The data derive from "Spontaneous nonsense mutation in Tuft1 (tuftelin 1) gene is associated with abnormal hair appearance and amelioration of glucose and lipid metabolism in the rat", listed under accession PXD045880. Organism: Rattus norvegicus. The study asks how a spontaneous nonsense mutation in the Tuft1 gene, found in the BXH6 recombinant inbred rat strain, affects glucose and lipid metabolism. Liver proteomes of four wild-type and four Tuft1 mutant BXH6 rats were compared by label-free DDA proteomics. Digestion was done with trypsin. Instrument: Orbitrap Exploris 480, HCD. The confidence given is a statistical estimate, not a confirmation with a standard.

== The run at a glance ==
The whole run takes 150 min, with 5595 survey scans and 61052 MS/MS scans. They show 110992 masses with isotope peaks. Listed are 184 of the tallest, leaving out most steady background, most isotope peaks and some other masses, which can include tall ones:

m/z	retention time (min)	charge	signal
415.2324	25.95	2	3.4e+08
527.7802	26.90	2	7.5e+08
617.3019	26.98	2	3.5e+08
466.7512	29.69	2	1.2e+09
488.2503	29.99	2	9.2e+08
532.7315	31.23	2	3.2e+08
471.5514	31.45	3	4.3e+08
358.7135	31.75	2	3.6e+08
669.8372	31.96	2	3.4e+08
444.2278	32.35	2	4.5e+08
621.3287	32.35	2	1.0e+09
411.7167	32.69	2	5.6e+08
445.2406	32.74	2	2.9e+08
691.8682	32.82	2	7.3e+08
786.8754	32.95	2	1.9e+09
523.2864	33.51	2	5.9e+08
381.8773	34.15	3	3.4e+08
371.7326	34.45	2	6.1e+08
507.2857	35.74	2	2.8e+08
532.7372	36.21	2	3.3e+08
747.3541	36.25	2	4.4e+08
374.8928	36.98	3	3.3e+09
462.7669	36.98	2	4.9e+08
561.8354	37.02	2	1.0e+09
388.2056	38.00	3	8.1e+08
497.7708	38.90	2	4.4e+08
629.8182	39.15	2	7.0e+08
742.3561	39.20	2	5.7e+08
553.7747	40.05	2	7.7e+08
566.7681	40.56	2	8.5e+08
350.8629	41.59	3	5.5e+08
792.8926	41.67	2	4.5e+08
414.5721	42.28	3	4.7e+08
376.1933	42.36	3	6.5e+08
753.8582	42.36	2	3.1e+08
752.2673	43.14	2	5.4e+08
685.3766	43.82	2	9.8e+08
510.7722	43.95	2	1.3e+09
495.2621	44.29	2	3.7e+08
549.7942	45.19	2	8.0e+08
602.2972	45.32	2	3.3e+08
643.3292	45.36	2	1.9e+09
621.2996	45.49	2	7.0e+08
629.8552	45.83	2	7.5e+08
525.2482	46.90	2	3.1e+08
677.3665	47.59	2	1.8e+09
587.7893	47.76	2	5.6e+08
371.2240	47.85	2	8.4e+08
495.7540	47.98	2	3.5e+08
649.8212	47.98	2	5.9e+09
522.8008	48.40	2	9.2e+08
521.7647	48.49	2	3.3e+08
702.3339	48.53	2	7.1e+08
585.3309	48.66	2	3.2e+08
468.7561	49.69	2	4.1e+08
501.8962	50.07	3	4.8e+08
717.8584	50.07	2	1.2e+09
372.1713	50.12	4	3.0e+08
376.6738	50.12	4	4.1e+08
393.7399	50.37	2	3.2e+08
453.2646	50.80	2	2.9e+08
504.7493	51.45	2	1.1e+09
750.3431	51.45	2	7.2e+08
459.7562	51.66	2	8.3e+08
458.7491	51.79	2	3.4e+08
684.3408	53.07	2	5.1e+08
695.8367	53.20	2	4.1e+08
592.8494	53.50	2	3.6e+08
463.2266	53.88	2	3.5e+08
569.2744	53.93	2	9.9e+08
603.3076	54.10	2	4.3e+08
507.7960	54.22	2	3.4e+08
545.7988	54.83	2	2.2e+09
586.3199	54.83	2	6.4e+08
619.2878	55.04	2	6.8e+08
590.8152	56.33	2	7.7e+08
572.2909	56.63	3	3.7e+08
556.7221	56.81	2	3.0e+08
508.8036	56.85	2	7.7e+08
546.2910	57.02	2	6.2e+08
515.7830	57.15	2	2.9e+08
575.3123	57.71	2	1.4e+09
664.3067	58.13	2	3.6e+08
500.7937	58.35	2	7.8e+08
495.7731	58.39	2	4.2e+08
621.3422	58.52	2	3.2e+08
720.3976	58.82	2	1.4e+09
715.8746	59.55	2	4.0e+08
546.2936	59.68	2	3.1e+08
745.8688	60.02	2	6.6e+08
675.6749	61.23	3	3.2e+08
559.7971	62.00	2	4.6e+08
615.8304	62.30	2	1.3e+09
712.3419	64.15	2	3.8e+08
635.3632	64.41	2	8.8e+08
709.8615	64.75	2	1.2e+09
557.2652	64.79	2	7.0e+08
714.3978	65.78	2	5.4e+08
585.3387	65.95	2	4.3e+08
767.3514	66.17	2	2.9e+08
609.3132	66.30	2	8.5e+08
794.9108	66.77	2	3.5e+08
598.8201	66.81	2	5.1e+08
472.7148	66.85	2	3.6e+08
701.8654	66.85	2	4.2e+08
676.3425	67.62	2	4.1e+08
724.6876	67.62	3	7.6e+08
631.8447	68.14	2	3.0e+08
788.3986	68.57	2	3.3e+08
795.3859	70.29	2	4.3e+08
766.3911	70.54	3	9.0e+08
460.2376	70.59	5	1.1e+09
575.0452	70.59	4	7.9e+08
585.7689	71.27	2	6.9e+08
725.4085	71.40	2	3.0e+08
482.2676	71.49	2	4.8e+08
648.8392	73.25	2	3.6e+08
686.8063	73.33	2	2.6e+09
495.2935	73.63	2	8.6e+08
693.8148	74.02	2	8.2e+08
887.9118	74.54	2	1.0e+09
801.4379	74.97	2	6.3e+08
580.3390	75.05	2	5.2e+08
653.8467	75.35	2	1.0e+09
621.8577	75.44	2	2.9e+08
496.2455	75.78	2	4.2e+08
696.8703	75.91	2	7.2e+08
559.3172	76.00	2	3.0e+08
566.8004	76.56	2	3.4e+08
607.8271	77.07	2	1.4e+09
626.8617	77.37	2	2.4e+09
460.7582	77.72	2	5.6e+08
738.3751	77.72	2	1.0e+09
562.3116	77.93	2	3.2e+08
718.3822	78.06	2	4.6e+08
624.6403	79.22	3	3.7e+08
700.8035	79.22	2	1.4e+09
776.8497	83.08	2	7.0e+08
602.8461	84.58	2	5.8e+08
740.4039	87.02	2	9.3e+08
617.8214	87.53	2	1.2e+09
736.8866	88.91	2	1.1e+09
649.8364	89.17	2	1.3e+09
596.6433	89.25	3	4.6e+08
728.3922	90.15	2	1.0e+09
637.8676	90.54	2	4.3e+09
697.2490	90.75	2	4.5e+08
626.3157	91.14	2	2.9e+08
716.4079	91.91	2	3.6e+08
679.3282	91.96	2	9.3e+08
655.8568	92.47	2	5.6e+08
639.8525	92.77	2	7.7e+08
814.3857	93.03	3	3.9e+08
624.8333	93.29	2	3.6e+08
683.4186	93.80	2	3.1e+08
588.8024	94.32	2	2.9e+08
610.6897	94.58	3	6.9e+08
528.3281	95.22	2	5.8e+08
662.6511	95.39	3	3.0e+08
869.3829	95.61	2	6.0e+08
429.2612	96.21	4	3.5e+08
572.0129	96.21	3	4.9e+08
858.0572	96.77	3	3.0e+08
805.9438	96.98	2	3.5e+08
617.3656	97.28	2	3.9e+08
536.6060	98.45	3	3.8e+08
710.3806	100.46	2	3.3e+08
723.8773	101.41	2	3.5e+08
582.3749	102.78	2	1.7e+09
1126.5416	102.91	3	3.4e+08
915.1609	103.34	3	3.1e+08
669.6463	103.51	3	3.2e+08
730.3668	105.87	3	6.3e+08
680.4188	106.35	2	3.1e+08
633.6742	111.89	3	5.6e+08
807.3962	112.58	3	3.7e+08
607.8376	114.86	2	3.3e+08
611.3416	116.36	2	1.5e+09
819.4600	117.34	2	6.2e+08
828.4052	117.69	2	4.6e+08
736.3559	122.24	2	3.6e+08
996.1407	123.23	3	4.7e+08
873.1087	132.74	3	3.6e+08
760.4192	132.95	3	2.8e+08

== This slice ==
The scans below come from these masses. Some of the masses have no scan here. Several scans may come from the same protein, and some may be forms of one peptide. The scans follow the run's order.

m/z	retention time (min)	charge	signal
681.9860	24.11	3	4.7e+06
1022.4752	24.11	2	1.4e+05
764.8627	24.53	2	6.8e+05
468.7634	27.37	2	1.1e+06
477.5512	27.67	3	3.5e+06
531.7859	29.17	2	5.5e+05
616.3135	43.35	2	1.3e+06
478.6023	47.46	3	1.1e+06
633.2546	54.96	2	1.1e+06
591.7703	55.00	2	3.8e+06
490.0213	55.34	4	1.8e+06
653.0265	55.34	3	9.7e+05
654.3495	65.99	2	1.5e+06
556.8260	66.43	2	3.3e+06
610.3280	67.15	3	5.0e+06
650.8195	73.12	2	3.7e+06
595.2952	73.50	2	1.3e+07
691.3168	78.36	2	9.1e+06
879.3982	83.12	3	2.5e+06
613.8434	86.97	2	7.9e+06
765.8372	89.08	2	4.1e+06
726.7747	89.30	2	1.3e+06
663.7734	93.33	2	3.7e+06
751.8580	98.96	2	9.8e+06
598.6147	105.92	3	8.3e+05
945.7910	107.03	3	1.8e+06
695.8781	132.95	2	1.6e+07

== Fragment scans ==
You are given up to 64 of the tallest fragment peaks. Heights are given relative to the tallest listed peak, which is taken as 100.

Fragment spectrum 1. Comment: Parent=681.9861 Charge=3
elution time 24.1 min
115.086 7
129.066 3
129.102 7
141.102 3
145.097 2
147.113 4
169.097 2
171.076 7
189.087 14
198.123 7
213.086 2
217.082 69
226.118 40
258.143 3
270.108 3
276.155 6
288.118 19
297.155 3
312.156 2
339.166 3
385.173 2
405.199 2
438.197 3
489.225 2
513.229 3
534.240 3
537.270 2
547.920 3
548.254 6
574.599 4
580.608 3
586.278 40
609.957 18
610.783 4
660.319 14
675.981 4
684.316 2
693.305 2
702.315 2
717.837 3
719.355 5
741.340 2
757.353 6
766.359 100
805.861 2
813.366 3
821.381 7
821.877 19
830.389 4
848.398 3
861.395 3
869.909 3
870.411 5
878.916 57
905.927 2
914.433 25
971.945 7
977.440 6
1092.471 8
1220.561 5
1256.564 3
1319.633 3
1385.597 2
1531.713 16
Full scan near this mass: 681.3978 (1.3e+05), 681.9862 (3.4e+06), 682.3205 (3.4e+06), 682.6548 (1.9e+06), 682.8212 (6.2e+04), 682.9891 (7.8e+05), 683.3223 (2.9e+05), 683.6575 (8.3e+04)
Best match: TDAPQPDVKDEEGKEEEK
Confidence: very strong, 99%
Source protein: Calnexin (Canx, P35565)
Interpreted peaks: 147.11: y1, 276.16: y2, 405.20: y3, 534.24: y4, 719.36: y6, 848.40: y7, 977.44: y8, 489.23: y8++, 1092.47: y9, 1220.56: y10, 610.78: y10++, 1319.63: y11, 660.32: y11++, 717.84: y12++, 1531.71: y13, 766.36: y13++, 830.39: y14++, 878.92: y15++, 586.28: y15+++, 914.43: y16++, 609.96: y16+++, 971.95: y17++, 217.08: b2, 288.12: b3, 385.17: b4, 513.23: b5, 129.10: y1-H2O, 258.14: y2-H2O, 757.35: y13-H2O++, 821.38: y14-H2O++, 821.88: y14-NH3++, 869.91: y15-H2O++, 905.93: y16-NH3++, 270.11: b3-H2O, 189.09: a2, 675.98: parent-H2O+++, 141.10: internal-AP-CO, 169.10: internal-AP, 198.12: internal-PQ-CO, 213.09: internal-PD, 226.12: internal-PQ, 297.16: internal-APQ, 312.16: internal-PDV, 438.20: internal-PQPD, 537.27: internal-PQPDV, 684.32: internal-PDVKDE, 870.41: y15-H2O++ M+1

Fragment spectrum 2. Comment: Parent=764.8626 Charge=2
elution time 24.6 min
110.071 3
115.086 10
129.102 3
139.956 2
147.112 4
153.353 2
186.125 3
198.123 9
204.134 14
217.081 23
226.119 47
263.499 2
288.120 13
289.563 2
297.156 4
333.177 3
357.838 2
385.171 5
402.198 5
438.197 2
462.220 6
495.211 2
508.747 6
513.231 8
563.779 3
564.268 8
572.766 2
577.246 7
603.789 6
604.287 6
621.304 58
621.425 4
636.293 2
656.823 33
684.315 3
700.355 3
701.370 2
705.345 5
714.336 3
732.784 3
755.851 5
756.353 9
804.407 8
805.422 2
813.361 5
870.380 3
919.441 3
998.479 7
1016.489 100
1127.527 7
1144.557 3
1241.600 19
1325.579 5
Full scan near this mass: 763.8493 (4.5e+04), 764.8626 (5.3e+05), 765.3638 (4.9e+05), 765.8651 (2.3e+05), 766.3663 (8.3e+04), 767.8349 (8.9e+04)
Against scan 1, this peptide measures about 515.23 Da lighter. Recurring here: scan 1's b2, b3, b4, b5 and y1. Shifted by that mass: that scan's y6 to 204.13 (y2 here), y7 to 333.18 (y3 here), y8 to 462.22 (y4 here), y9 to 577.25 (y5 here), y10 to 705.35 (y6 here).
Best match: TDAPQPDVKDEEGK
Confidence: very strong, 99%
Source protein: Calnexin (Canx, P35565)
Interpreted peaks: 147.11: y1, 204.13: y2, 333.18: y3, 462.22: y4, 577.25: y5, 705.35: y6, 804.41: y7, 919.44: y8, 1016.49: y9, 508.75: y9++, 1144.56: y10, 1241.60: y11, 621.30: y11++, 656.82: y12++, 714.34: y13++, 217.08: b2, 288.12: b3, 385.17: b4, 513.23: b5, 1325.58: b12, 129.10: y1-H2O, 186.13: y2-H2O, 998.48: y9-H2O, 1127.53: y10-NH3, 564.27: y10-NH3++, 755.85: parent-H2O++, 756.35: parent-NH3++, 198.12: internal-PQ-CO, 226.12: internal-PQ, 297.16: internal-APQ, 438.20: internal-PQPD, 684.32: internal-PDVKDE

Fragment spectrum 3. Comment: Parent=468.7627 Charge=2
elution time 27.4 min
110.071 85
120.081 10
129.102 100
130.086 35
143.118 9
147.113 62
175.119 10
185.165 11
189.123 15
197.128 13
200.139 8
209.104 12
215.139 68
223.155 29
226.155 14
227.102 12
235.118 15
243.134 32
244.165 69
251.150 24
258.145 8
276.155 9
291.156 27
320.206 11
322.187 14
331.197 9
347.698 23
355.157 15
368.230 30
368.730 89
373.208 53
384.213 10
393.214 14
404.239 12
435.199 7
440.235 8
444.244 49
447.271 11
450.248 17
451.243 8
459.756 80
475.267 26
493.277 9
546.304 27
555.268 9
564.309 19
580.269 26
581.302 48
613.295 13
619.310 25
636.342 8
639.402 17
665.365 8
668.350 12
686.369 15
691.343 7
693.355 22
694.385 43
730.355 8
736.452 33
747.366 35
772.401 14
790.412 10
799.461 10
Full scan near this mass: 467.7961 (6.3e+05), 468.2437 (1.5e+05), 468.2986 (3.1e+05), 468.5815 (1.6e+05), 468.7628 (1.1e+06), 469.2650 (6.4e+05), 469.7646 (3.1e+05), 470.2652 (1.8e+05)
Best match: HIEEALPK
Confidence: very strong, 99%
Source protein: Interferon-induced protein with tetratricopeptide repeats 1B-like (Ifit1bl, A0ABK0L9D4)
Interpreted peaks: 147.11: y1, 244.17: y2, 686.37: y6, 799.46: y7, 251.15: b2, 580.27: b5, 693.36: b6, 790.41: b7, 129.10: y1-H2O, 130.09: y1-NH3, 226.16: y2-H2O, 668.35: y6-H2O, 772.40: b7-H2O, 223.16: a2, 665.37: a6, 459.76: parent-H2O++, 110.07: imm. H

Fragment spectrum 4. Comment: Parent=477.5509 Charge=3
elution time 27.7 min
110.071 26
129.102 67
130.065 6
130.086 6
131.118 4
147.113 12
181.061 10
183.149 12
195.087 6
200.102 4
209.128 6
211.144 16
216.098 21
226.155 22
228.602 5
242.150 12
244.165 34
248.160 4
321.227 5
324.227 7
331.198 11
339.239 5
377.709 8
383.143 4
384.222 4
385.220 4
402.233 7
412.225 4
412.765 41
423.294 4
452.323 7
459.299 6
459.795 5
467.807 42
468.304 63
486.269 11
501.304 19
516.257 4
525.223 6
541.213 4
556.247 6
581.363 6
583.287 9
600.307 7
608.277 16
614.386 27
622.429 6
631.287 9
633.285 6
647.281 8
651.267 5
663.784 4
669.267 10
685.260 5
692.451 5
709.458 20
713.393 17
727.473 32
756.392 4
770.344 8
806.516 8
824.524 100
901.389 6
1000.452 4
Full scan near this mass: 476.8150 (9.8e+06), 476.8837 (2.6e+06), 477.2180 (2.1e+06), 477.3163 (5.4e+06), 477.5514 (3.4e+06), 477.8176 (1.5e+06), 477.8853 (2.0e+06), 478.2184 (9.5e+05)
Best match: SQSQVMHHIC[Methylthio]SK
Confidence: strong, 90%
Source protein: Afamin (Afm, P36953)
Interpreted peaks: 147.11: y1, 383.14: y3, 633.29: y5, 770.34: y6, 901.39: y7, 1000.45: y8, 608.28: y10++, 216.10: b2, 129.10: y1-H2O, 130.09: y1-NH3, 556.25: y9-NH3++, 663.78: y11-NH3++, 110.07: imm. H

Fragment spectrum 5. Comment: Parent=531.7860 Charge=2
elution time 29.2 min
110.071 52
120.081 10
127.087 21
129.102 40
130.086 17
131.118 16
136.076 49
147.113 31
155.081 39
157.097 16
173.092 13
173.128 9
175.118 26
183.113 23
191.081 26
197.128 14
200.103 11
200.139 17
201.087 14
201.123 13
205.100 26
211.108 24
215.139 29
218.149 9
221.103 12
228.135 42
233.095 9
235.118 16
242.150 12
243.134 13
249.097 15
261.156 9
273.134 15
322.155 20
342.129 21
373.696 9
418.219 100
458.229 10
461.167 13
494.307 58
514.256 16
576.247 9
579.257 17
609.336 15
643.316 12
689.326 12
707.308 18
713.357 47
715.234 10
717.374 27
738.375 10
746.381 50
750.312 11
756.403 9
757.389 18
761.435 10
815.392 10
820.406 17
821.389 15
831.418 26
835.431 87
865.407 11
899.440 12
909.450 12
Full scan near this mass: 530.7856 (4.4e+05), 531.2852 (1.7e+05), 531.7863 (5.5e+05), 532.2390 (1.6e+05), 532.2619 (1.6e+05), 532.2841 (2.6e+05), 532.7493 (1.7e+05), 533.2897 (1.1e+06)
Best match: LNPEDPHLK
Confidence: very strong, 99%
Source protein: Interferon-induced protein with tetratricopeptide repeats 1B-like (Ifit1bl, A0ABK0L9D4)
Interpreted peaks: 147.11: y1, 494.31: y4, 609.34: y5, 738.38: y6, 835.43: y7, 418.22: y7++, 228.14: b2, 129.10: y1-H2O, 130.09: y1-NH3, 211.11: b2-NH3, 200.14: a2, 342.13: internal-PED, 689.33: internal-PEDPHL, 110.07: imm. H

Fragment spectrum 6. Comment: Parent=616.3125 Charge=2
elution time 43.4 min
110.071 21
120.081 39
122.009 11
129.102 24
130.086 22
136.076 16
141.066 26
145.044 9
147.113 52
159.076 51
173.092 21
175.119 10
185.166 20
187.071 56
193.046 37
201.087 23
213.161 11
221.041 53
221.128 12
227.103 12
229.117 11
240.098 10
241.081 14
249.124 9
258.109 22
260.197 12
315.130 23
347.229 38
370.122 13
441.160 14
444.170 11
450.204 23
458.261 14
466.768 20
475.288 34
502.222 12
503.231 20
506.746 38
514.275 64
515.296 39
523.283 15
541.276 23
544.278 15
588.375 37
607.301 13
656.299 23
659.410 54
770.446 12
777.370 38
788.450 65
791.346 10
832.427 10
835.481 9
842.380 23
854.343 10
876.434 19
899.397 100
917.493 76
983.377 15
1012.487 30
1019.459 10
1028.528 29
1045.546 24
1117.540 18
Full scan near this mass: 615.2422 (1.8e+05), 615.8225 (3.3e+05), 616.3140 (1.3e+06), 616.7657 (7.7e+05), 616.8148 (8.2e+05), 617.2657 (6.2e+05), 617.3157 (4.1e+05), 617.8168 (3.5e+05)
Best match: GEQEEALQSLK
Confidence: very strong, 99%
Source protein: Interferon-induced protein with tetratricopeptide repeats 1B-like (Ifit1bl, A0ABK0L9D4)
Interpreted peaks: 147.11: y1, 260.20: y2, 347.23: y3, 475.29: y4, 588.38: y5, 659.41: y6, 788.45: y7, 917.49: y8, 1045.55: y9, 523.28: y9++, 187.07: b2, 315.13: b3, 444.17: b4, 129.10: y1-H2O, 130.09: y1-NH3, 458.26: y4-NH3, 770.45: y7-H2O, 1028.53: y9-NH3, 514.28: y9-H2O++, 159.08: a2, 607.30: parent-H2O++, 173.09: internal-EA-CO, 201.09: internal-EA, 240.10: internal-EQ-H2O, 258.11: internal-EQ
Apparently also in the isolation window: C[Methylthio]ALGWDHQEK [z=2] - 221.04: b2, 541.28: y4, 656.30: y5, 842.38: y6, 899.40: y7, 1012.49: y8

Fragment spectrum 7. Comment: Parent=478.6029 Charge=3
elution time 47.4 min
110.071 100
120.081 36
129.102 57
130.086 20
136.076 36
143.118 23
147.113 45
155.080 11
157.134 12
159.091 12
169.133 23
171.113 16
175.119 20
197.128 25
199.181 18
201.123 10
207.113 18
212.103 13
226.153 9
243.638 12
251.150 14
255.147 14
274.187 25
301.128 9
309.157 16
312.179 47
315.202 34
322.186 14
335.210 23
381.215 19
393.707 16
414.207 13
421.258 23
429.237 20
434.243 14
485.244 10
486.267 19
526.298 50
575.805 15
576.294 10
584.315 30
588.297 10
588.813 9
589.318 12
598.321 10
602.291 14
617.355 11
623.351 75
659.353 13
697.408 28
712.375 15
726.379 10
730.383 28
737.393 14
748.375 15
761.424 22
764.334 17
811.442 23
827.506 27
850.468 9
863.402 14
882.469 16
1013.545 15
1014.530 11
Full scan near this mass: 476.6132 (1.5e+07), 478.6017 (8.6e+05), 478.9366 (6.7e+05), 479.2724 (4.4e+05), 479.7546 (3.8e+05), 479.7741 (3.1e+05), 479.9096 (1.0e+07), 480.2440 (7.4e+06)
Best match: VAIHYINPPNPAK
Confidence: very strong, 99%
Source protein: mRNA export factor (Rae1, Q3SWS8)
Interpreted peaks: 147.11: y1, 315.20: y3, 526.30: y5, 623.35: y6, 312.18: y6++, 737.39: y7, 850.47: y8, 1013.55: y9, 575.81: y10++, 171.11: b2, 421.26: b4, 584.32: b5, 697.41: b6, 811.44: b7, 129.10: y1-H2O, 130.09: y1-NH3, 201.12: y2-NH3, 659.35: y12-NH3++, 143.12: a2, 212.10: internal-NP, 251.15: internal-IH, 301.13: internal-HY, 309.16: internal-NPP, 322.19: internal-AIH, 110.07: imm. H, 136.08: imm. Y

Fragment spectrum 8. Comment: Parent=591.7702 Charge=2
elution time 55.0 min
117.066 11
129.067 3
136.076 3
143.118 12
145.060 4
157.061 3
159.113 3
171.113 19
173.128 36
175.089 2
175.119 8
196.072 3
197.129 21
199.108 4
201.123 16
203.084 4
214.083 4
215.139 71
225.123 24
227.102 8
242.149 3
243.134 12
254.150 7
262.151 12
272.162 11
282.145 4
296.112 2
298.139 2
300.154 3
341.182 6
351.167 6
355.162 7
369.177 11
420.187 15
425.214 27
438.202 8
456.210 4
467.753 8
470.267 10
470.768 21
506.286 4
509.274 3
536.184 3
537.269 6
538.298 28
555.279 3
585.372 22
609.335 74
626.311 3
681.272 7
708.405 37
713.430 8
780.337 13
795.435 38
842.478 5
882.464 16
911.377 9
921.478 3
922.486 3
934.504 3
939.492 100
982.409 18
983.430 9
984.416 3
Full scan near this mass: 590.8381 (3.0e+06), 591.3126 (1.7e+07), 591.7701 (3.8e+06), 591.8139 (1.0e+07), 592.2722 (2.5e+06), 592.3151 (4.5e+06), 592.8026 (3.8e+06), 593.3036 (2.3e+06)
Best match: SLAMVQQEC[Methylthio]K
Confidence: strong, 90%
Source protein: Afamin (Afm, P36953)
Interpreted peaks: 296.11: y2, 681.27: y5, 780.34: y6, 911.38: y7, 982.41: y8, 201.12: b2, 272.16: b3, 536.18: y4-NH3, 254.15: b3-H2O, 173.13: a2
Apparently also in the isolation window: ELGSSVALYSR [z=2] - 175.12: y1, 243.13: b2, 262.15: y2, 300.15: b3, 425.21: y3, 538.30: y4, 609.34: y5, 708.41: y6, 795.44: y7, 882.46: y8, 939.49: y9

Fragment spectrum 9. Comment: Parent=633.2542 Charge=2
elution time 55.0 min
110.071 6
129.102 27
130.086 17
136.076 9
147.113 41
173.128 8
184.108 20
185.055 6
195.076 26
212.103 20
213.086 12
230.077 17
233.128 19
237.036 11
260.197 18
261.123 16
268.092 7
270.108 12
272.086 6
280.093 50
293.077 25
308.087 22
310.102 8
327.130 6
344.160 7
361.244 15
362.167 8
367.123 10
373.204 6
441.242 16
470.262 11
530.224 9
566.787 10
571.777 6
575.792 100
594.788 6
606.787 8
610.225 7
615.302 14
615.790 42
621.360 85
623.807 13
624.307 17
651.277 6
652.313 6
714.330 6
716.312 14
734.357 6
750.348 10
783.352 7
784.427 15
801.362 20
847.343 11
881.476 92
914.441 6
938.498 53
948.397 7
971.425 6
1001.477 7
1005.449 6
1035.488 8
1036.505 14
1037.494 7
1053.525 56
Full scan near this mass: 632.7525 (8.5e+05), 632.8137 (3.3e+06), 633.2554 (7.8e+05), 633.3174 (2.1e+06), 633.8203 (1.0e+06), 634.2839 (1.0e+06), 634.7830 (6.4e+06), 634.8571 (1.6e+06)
Best match: DC[Methylthio]SLSYTSESK
Confidence: strong, 90%
Source protein: Fibulin-1 (Fbln1, D3ZQ25)
Interpreted peaks: 147.11: y1, 714.33: y6, 801.36: y7, 914.44: y8, 1001.48: y9, 129.10: y1-H2O, 130.09: y1-NH3, 783.35: y7-H2O, 237.04: a2, 136.08: imm. Y

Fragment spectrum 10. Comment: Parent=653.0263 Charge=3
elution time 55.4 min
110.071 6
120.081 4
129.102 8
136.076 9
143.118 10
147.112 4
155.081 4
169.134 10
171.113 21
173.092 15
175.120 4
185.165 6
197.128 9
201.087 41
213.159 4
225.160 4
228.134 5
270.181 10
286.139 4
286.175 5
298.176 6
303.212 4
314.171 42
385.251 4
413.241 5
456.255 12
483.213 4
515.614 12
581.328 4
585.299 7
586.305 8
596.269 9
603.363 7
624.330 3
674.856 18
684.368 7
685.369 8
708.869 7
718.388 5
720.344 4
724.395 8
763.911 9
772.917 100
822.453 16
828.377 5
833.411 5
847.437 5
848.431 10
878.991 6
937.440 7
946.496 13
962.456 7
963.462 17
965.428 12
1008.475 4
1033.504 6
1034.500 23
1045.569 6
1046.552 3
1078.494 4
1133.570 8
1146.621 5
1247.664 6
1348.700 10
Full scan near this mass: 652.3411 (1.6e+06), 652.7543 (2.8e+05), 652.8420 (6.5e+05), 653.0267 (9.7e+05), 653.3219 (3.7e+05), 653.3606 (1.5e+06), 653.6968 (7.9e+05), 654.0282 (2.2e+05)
Best match: AEIVPVTTTVLDDKGDRK
Confidence: very strong, 99%
Source protein: 3-ketoacyl-CoA thiolase A, peroxisomal (Acaa1a, P21775) (or a close relative)
Interpreted peaks: 147.11: y1, 303.21: y2, 603.36: y5, 718.39: y6, 833.41: y7, 946.50: y8, 1045.57: y9, 1146.62: y10, 1247.66: y11, 624.33: y11++, 1348.70: y12, 674.86: y12++, 724.40: y13++, 772.92: y14++, 822.45: y15++, 878.99: y16++, 201.09: b2, 314.17: b3, 413.24: b4, 129.10: y1-H2O, 763.91: y14-H2O++, 173.09: a2, 286.18: a3, 169.13: internal-VP-CO, 185.17: internal-IV-CO, 197.13: internal-VP, 213.16: internal-IV, 298.18: internal-PVT
Apparently also in the isolation window: VAVADYVEPSPR [z=2] - 171.11: b2, 175.12: y1, 270.18: b3, 456.26: y4, 585.30: y5, 684.37: y6, 847.44: y7, 962.46: y8

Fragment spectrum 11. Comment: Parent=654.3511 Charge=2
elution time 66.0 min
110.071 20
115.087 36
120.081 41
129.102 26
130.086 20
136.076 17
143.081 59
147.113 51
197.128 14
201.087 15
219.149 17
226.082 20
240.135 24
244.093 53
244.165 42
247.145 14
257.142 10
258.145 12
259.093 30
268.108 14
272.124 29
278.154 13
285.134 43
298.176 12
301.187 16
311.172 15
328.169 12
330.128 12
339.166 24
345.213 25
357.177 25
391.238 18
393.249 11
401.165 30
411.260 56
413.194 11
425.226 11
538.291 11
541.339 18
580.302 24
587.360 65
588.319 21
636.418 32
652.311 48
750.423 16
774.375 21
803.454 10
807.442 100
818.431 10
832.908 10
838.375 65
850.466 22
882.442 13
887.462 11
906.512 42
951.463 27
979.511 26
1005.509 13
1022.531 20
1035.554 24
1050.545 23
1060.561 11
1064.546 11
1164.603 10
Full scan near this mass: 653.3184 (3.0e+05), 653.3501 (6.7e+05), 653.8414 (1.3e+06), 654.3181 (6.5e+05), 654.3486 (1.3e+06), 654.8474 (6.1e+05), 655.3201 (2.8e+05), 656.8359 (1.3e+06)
Best match: GSLAEAQIYLDK
Confidence: strong, 90%
Source protein: Interferon-induced protein with tetratricopeptide repeats 1B-like (Ifit1bl, A0ABK0L9D4)
Interpreted peaks: 147.11: y1, 538.29: y4, 850.47: y7, 979.51: y8, 1050.55: y9, 258.15: b3, 129.10: y1-H2O, 130.09: y1-NH3, 240.14: b3-H2O, 311.17: b4-H2O, 136.08: imm. Y

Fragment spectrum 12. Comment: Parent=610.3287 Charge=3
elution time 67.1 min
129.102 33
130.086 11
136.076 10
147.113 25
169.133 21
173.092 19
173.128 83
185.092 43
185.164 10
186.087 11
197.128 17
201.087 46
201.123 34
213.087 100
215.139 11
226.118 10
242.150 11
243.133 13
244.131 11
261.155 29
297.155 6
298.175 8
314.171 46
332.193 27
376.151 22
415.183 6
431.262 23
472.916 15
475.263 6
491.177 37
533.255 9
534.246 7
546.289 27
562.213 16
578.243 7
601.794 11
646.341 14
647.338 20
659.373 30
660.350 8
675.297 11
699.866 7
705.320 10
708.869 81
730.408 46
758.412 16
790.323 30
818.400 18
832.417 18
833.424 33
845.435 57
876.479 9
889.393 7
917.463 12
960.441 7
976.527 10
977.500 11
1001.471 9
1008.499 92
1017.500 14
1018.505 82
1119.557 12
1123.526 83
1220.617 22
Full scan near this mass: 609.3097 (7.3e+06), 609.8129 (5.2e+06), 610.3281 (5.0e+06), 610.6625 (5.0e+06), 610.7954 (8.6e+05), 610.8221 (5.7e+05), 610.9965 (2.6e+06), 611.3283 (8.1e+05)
Compared with scan 10, this peptide measures about 128.09 Da lighter. Shared peaks include scan 10's b2 and b3. Shifted by that mass: that scan's y5 to 475.26 (y4 here), y7 to 705.32 (y6 here), y8 to 818.40 (y7 here), y9 to 917.46 (y8 here), y11 to 1119.56 (y10 here).
Best match: AEIVPVTTTVLDDKGDR
Confidence: very strong, 99%
Source protein: 3-ketoacyl-CoA thiolase A, peroxisomal (Acaa1a, P21775) (or a close relative)
Interpreted peaks: 475.26: y4, 705.32: y6, 818.40: y7, 917.46: y8, 1018.51: y9, 1119.56: y10, 1220.62: y11, 660.35: y12++, 708.87: y13++, 758.41: y14++, 201.09: b2, 314.17: b3, 1001.47: y9-NH3, 601.79: y11-H2O++, 699.87: y13-H2O++, 173.09: a2, 298.18: internal-PVT
Apparently also in the isolation window: SLGQWLQEEK [z=2] - 147.11: y1, 201.12: b2, 533.26: y4, 646.34: y5, 832.42: y6, 1017.50: y8

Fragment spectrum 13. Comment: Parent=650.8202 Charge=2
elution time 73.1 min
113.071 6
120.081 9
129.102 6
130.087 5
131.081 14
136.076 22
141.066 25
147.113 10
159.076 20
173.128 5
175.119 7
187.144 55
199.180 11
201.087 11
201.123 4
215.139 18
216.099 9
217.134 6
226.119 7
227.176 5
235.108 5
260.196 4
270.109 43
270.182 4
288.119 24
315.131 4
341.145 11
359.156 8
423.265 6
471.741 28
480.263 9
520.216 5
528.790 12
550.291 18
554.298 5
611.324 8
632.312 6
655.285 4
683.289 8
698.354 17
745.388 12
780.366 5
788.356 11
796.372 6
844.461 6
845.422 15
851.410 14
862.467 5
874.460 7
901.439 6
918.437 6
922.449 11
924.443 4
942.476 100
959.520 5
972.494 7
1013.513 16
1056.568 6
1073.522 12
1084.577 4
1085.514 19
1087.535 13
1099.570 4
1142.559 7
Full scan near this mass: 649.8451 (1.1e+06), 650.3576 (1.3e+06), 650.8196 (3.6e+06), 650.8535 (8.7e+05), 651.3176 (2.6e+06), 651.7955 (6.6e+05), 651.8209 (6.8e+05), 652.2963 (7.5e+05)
Best match: GTEAPFSGMYLK
Confidence: very strong, 99%
Source protein: Methionine-R-sulfoxide reductase B2, mitochondrial (Msrb2, Q4FZX5)
Interpreted peaks: 147.11: y1, 260.20: y2, 554.30: y4, 611.32: y5, 698.35: y6, 845.42: y7, 942.48: y8, 471.74: y8++, 1013.51: y9, 1142.56: y10, 159.08: b2, 288.12: b3, 359.16: b4, 129.10: y1-H2O, 130.09: y1-NH3, 141.07: b2-H2O, 270.11: b3-H2O, 341.15: b4-H2O, 131.08: a2, 201.09: internal-EA, 235.11: internal-FS, 683.29: internal-PFSGMY, 120.08: imm. F, 136.08: imm. Y

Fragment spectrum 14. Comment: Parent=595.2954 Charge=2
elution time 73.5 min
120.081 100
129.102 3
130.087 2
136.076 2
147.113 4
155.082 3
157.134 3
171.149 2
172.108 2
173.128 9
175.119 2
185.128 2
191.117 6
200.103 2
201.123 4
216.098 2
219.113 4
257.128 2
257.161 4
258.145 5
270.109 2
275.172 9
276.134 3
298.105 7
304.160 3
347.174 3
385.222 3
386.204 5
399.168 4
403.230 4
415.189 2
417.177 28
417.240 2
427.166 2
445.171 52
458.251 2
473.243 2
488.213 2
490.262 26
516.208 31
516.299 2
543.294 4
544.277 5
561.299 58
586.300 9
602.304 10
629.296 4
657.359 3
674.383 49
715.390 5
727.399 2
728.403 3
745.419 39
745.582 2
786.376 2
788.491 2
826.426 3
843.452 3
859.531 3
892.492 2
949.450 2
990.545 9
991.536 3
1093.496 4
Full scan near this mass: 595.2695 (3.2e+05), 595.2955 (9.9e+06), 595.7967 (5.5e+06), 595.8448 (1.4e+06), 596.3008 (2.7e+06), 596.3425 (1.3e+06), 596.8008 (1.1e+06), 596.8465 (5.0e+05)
Best match: [Gln->pyro-Glu]-QDAFALASQQK
Confidence: very strong, 99%
Source protein: 3-ketoacyl-CoA thiolase A, peroxisomal (Acaa1a, P21775) (or a close relative)
Interpreted peaks: 147.11: y1, 275.17: y2, 403.23: y3, 490.26: y4, 561.30: y5, 674.38: y6, 745.42: y7, 892.49: y8, 298.11: b3, 445.17: b4, 516.21: b5, 629.30: b6, 129.10: y1-H2O, 130.09: y1-NH3, 257.16: y2-H2O, 258.15: y2-NH3, 385.22: y3-H2O, 386.20: y3-NH3, 543.29: y5-H2O, 544.28: y5-NH3, 657.36: y6-NH3, 427.17: b4-H2O, 270.11: a3, 417.18: a4, 488.21: a5, 157.13: internal-AL-CO, 185.13: internal-AL, 191.12: internal-AF-CO, 216.10: internal-SQ, 219.11: internal-AF, 120.08: imm. F

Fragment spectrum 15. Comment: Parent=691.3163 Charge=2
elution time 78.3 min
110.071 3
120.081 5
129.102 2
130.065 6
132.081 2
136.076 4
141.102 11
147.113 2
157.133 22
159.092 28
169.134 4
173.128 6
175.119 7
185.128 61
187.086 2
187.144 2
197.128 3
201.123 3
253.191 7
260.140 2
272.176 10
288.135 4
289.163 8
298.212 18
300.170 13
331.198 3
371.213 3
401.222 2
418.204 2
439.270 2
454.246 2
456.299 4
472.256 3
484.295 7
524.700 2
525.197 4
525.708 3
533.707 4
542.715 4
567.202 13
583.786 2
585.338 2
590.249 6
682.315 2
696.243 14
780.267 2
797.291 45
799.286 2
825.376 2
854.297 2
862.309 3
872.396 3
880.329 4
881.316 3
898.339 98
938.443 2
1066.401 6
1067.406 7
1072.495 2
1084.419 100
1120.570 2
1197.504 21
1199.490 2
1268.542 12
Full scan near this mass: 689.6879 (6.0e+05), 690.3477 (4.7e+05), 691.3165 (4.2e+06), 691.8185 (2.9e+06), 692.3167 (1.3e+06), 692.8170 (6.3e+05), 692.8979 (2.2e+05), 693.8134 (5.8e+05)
Best match: IAIWTTEC[Methylthio]ENR
Confidence: very strong, 99%
Source protein: Eukaryotic translation initiation factor 4E (Eif4e, P63074)
Interpreted peaks: 175.12: y1, 289.16: y2, 418.20: y3, 567.20: y4, 696.24: y5, 797.29: y6, 898.34: y7, 1084.42: y8, 542.72: y8++, 1197.50: y9, 1268.54: y10, 185.13: b2, 298.21: b3, 484.30: b4, 585.34: b5, 780.27: y6-NH3, 880.33: y7-H2O, 881.32: y7-NH3, 1066.40: y8-H2O, 533.71: y8-H2O++, 590.25: y9-H2O++, 157.13: a2, 456.30: a4, 682.32: parent-H2O++, 260.14: internal-WT-CO, 272.18: internal-IW-CO, 288.14: internal-WT, 300.17: internal-IW, 472.26: internal-AIWT, 159.09: imm. W, 1067.41: y8-H2O M+1

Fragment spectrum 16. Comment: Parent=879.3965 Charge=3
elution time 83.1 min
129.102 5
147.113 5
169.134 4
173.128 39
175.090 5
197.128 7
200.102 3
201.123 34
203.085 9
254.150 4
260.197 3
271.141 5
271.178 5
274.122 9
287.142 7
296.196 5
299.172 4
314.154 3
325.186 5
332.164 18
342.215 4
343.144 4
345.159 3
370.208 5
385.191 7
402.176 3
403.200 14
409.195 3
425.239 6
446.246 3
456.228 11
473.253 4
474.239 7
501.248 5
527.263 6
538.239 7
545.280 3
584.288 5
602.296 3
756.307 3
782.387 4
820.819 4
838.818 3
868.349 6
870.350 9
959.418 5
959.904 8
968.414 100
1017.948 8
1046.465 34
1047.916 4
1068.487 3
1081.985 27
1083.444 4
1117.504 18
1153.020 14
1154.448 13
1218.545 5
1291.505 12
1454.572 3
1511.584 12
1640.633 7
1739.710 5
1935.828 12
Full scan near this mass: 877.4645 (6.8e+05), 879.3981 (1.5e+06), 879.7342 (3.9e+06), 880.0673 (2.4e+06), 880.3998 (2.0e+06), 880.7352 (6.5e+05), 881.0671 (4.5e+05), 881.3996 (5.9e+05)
Best match: SIMAAAGVPVVEGYHGNDQSDEC[Methylthio]LK
Confidence: very strong, 99%
Source protein: Methylcrotonoyl-CoA carboxylase subunit alpha, mitochondrial (Mccc1, Q5I0C3)
Interpreted peaks: 147.11: y1, 260.20: y2, 409.20: y3, 538.24: y4, 868.35: y7, 1154.45: y10, 1291.51: y11, 1454.57: y12, 1511.58: y13, 756.31: y13++, 1640.63: y14, 820.82: y14++, 1739.71: y15, 870.35: y15++, 1935.83: y17, 968.41: y17++, 1017.95: y18++, 1046.47: y19++, 1081.99: y20++, 1117.50: y21++, 1153.02: y22++, 1218.55: y23++, 201.12: b2, 332.16: b3, 403.20: b4, 474.24: b5, 545.28: b6, 602.30: b7, 129.10: y1-H2O, 959.42: y17-H2O++, 959.90: y17-NH3++, 314.15: b3-H2O, 385.19: b4-H2O, 456.23: b5-H2O, 527.26: b6-H2O, 584.29: b7-H2O, 173.13: a2, 446.25: a5, 169.13: internal-VP-CO, 175.09: internal-MA-CO, 197.13: internal-VP, 200.10: internal-AAG, 203.09: internal-MA, 254.15: internal-GVP, 271.14: internal-AAAG, 274.12: internal-MAA, 296.20: internal-VPV, 299.17: internal-AAGV, 325.19: internal-AGVP, 345.16: internal-MAAA, 425.24: internal-PVVE

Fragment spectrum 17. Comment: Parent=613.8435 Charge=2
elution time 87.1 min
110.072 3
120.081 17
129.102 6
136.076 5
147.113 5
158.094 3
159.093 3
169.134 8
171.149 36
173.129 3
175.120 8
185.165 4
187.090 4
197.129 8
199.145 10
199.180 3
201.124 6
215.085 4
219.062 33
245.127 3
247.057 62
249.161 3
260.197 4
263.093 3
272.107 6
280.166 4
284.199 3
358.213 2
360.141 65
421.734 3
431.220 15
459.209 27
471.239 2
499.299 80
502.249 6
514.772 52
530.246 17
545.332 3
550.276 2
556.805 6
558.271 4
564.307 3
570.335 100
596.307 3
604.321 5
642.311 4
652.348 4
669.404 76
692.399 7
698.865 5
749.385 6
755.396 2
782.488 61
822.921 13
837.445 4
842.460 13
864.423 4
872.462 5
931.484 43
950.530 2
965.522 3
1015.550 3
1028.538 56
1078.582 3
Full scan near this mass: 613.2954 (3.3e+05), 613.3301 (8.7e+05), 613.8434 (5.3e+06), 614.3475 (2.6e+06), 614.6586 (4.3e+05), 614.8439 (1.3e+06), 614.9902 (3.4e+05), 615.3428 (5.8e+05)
Best match: VVPC[Methylthio]LVAPVAGR
Confidence: very strong, 99%
Source protein: Filamin B (Flnb, A0A0G2JXT8)
Interpreted peaks: 175.12: y1, 499.30: y5, 570.34: y6, 669.40: y7, 782.49: y8, 931.48: y9, 1028.54: y10, 514.77: y10++, 564.31: y11++, 199.15: b2, 158.09: y1-NH3, 171.15: a2, 169.13: internal-VP-CO, 197.13: internal-VP, 219.06: internal-PC[Methylthio]-CO, 247.06: internal-PC[Methylthio], 284.20: internal-LVA, 360.14: internal-PC[Methylthio]L, 459.21: internal-VPC[Methylthio]L, 530.25: internal-PC[Methylthio]LVA

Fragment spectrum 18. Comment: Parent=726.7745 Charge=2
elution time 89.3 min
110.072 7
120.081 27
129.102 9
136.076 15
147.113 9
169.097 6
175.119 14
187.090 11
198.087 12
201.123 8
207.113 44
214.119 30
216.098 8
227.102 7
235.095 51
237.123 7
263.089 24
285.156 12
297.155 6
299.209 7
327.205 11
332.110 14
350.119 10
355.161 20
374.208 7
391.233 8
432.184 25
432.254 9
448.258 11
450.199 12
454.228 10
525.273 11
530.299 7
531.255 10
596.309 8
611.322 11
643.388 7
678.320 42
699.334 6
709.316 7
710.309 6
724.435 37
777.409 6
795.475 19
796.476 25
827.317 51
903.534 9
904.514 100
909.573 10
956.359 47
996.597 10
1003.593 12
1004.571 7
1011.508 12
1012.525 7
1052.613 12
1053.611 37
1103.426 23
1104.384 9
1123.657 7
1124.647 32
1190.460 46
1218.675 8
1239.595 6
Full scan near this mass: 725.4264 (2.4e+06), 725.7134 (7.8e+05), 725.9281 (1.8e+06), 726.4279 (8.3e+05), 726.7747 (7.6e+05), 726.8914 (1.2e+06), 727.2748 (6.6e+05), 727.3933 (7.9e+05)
Best match: C[Methylthio]LSFEC[Methylthio]PENYR
Confidence: very strong, 99%
Source protein: Fibulin-1 (Fbln1, D3ZQ25)
Interpreted peaks: 175.12: y1, 678.32: y5, 827.32: y6, 956.36: y7, 1103.43: y8, 1190.46: y9, 263.09: b2, 350.12: b3, 332.11: b3-H2O, 235.10: a2, 120.08: imm. F, 136.08: imm. Y

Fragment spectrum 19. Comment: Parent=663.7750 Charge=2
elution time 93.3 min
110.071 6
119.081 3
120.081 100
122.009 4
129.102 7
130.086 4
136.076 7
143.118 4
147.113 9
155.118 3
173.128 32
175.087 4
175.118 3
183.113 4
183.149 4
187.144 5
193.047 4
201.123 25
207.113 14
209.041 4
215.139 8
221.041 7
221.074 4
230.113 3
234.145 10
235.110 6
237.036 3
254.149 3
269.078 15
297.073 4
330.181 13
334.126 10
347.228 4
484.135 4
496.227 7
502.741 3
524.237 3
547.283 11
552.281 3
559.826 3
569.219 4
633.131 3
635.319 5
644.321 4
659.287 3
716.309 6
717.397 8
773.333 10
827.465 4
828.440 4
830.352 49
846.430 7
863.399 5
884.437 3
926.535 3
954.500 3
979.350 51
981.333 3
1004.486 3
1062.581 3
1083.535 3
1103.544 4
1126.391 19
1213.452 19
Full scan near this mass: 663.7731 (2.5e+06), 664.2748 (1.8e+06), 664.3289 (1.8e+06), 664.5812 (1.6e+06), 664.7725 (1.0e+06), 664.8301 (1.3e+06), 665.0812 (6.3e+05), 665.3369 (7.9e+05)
Best match: LSFC[Methylthio]GGGYC[Methylthio]ISK
Confidence: very strong, 99%
Source protein: Retinol dehydrogenase 16 (Rdh16, P50170)
Interpreted peaks: 147.11: y1, 234.15: y2, 347.23: y3, 496.23: y4, 659.29: y5, 716.31: y6, 773.33: y7, 830.35: y8, 979.35: y9, 1213.45: y11, 201.12: b2, 129.10: y1-H2O, 130.09: y1-NH3, 183.11: b2-H2O, 330.18: b3-H2O, 173.13: a2, 207.11: internal-SF-CO, 235.11: internal-SF, 269.08: internal-FC[Methylthio]-CO, 297.07: internal-FC[Methylthio], 120.08: imm. F, 136.08: imm. Y

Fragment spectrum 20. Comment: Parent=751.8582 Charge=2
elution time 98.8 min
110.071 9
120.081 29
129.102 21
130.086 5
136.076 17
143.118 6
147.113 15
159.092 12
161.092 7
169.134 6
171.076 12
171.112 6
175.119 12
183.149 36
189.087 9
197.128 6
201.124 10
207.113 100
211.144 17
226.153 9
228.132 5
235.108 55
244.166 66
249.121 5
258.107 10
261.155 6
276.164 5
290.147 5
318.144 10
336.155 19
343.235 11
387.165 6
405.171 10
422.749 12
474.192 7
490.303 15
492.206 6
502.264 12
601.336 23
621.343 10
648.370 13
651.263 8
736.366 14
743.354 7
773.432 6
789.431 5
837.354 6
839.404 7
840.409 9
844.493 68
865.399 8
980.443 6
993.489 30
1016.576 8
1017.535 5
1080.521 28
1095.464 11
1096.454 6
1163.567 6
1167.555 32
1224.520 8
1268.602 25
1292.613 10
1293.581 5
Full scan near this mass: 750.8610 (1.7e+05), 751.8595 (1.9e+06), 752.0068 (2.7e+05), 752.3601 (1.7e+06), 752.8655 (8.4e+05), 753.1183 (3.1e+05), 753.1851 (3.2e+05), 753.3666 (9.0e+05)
Best match: SFTSSC[Methylthio]PVSAFVPK
Confidence: very strong, 99%
Source protein: Oxaloacetate tautomerase FAHD1, mitochondrial (Fahd1, Q6AYQ8)
Interpreted peaks: 147.11: y1, 244.17: y2, 343.24: y3, 490.30: y4, 648.37: y6, 844.49: y8, 422.75: y8++, 993.49: y9, 1080.52: y10, 1167.56: y11, 1268.60: y12, 235.11: b2, 336.16: b3, 129.10: y1-H2O, 130.09: y1-NH3, 226.15: y2-H2O, 318.14: b3-H2O, 492.21: b5-H2O, 207.11: a2, 161.09: internal-TS-CO, 169.13: internal-PV-CO, 171.08: internal-TS-H2O, 189.09: internal-TS, 197.13: internal-PV, 249.12: internal-FT, 502.26: internal-PVSAF, 601.34: internal-PVSAFV, 120.08: imm. F

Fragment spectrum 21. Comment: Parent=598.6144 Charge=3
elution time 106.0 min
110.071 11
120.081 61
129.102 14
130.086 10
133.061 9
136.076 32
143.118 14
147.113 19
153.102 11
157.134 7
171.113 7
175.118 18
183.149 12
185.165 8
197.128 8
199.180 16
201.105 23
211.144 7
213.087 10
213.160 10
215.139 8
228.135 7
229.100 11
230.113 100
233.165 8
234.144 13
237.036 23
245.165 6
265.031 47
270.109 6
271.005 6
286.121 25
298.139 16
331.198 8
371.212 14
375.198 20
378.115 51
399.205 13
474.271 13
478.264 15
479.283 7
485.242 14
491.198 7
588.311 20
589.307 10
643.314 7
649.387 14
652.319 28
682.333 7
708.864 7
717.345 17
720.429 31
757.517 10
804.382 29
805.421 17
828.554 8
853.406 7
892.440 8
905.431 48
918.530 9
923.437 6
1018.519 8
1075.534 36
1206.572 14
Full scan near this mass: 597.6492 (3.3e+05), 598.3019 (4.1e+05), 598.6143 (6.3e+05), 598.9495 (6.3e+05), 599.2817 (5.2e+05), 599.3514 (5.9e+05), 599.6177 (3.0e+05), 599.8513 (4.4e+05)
Best match: DC[Methylthio]LIPMGITSENVAER
Confidence: very strong, 99%
Source protein: 3-ketoacyl-CoA thiolase A, peroxisomal (Acaa1a, P21775) (or a close relative)
Interpreted peaks: 175.12: y1, 375.20: y3, 474.27: y4, 588.31: y5, 717.35: y6, 804.38: y7, 905.43: y8, 1018.52: y9, 1075.53: y10, 1206.57: y11, 652.32: y12++, 708.86: y13++, 265.03: b2, 378.12: b3, 491.20: b4, 643.31: y12-H2O++, 237.04: a2, 286.12: internal-PMG, 399.21: internal-IPMG

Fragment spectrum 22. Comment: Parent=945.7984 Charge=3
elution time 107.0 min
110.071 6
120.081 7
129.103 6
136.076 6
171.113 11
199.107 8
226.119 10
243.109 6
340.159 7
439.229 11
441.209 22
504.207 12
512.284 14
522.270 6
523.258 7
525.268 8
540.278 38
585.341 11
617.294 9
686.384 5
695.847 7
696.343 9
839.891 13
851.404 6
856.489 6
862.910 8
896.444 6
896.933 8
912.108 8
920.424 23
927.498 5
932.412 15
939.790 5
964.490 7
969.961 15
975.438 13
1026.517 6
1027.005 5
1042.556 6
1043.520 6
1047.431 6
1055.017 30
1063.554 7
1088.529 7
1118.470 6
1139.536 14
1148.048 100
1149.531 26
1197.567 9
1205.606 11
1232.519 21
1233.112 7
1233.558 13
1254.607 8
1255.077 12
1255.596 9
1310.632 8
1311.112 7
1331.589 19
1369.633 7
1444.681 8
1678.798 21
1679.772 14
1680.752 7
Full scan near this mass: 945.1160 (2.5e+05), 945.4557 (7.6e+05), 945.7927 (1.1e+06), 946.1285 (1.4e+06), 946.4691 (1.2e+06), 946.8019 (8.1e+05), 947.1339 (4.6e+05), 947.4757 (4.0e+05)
Best match: VGNTGLWGLVNNAGISGHLGPNEWMNK
Confidence: weak, 60%
Source protein: Retinol dehydrogenase 16 (Rdh16, P50170), if the peptide is right
Interpreted peaks: 975.44: y8, 1088.53: y9, 1369.63: y12, 862.91: y16++, 525.27: b6-NH3, 129.10: a2, 939.79: parent-H2O+++, 110.07: imm. H

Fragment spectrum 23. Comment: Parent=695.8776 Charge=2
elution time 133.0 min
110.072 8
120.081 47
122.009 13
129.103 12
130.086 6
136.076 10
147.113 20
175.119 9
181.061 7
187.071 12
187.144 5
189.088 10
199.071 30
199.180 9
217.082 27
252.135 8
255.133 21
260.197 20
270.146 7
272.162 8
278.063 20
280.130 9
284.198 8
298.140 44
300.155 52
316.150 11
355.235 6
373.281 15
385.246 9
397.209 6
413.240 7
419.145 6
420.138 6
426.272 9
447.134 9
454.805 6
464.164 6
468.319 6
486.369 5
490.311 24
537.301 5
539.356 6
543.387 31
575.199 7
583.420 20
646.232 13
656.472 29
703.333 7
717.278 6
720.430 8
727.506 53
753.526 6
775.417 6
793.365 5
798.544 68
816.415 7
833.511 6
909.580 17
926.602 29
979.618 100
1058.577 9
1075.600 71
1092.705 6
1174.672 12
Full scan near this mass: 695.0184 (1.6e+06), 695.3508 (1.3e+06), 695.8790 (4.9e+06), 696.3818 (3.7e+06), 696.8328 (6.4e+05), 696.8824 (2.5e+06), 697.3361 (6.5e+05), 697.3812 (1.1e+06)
Best match: ESVC[Methylthio]QAALGLILK
Confidence: very strong, 99%
Source protein: Methylcrotonoyl-CoA carboxylase subunit alpha, mitochondrial (Mccc1, Q5I0C3)
Interpreted peaks: 147.11: y1, 260.20: y2, 373.28: y3, 486.37: y4, 543.39: y5, 656.47: y6, 727.51: y7, 798.54: y8, 926.60: y9, 1075.60: y10, 1174.67: y11, 217.08: b2, 316.15: b3, 129.10: y1-H2O, 130.09: y1-NH3, 909.58: y9-NH3, 1058.58: y10-NH3, 199.07: b2-H2O, 298.14: b3-H2O, 447.13: b4-H2O, 575.20: b5-H2O, 646.23: b6-H2O, 189.09: a2, 278.06: internal-C[Methylthio]Q, 284.20: internal-LGL, 355.24: internal-ALGL, 420.14: internal-C[Methylthio]QAA, 464.16: internal-SVC[Methylthio]Q

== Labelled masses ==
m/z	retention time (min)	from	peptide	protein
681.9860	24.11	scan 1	TDAPQPDVKDEEGKEEEK	Canx
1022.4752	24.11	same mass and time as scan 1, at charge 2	TDAPQPDVKDEEGKEEEK	Canx
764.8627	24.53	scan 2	TDAPQPDVKDEEGK	Canx
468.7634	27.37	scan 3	HIEEALPK	Ifit1bl
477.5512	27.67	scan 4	SQSQVMHHIC[Methylthio]SK	Afm
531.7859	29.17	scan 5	LNPEDPHLK	Ifit1bl
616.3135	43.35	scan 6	GEQEEALQSLK	Ifit1bl
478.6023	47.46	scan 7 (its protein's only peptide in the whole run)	VAIHYINPPNPAK	Rae1 (rests on one peptide)
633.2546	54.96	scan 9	DC[Methylthio]SLSYTSESK	Fbln1
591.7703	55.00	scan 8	SLAMVQQEC[Methylthio]K	Afm
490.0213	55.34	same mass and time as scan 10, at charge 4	AEIVPVTTTVLDDKGDRK	Acaa1a (or a close relative)
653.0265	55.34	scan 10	AEIVPVTTTVLDDKGDRK	Acaa1a (or a close relative)
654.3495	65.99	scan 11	GSLAEAQIYLDK	Ifit1bl
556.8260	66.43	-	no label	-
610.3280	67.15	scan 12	AEIVPVTTTVLDDKGDR	Acaa1a (or a close relative)
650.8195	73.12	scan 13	GTEAPFSGMYLK	Msrb2
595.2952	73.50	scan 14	[Gln->pyro-Glu]-QDAFALASQQK	Acaa1a (or a close relative)
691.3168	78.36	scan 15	IAIWTTEC[Methylthio]ENR	Eif4e
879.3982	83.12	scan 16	SIMAAAGVPVVEGYHGNDQSDEC[Methylthio]LK	Mccc1
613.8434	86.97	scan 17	VVPC[Methylthio]LVAPVAGR	Flnb
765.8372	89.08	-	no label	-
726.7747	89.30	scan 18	C[Methylthio]LSFEC[Methylthio]PENYR	Fbln1
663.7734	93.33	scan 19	LSFC[Methylthio]GGGYC[Methylthio]ISK	Rdh16
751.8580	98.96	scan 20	SFTSSC[Methylthio]PVSAFVPK	Fahd1
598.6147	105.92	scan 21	DC[Methylthio]LIPMGITSENVAER	Acaa1a (or a close relative)
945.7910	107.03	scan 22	VGNTGLWGLVNNAGISGHLGPNEWMNK (uncertain)	Rdh16, if the peptide is right
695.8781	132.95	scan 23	ESVC[Methylthio]QAALGLILK	Mccc1

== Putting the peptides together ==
- Scans 1 and 2: 2 peptides of Calnexin (Canx, P35565). These scans cover residues 518-535 of its 591 residues.
- Scans 3, 5, 6 and 11: 4 peptides of Interferon-induced protein with tetratricopeptide repeats 1B-like (Ifit1bl, A0ABK0L9D4). These scans cover residues 88-98, 128-139, 224-232 and 251-258 of its 487 residues.
- Scans 4 and 8: 2 peptides of Afamin (Afm, P36953). These scans cover residues 280-291 and 408-417 of its 608 residues.
- Scans 9 and 18: 2 peptides of Fibulin-1 (Fbln1, D3ZQ25). These scans cover residues 49-59 and 553-563 of its 705 residues.
- Scans 10, 12, 14 and 21: 4 peptides of 3-ketoacyl-CoA thiolase A, peroxisomal (Acaa1a, P21775). These scans cover residues 186-201, 209-219 and 231-248 of its 434 residues. Each could also come from a close relative.
- Scans 16 and 23: 2 peptides of Methylcrotonoyl-CoA carboxylase subunit alpha, mitochondrial (Mccc1, Q5I0C3). These scans cover residues 164-188 and 502-514 of its 715 residues.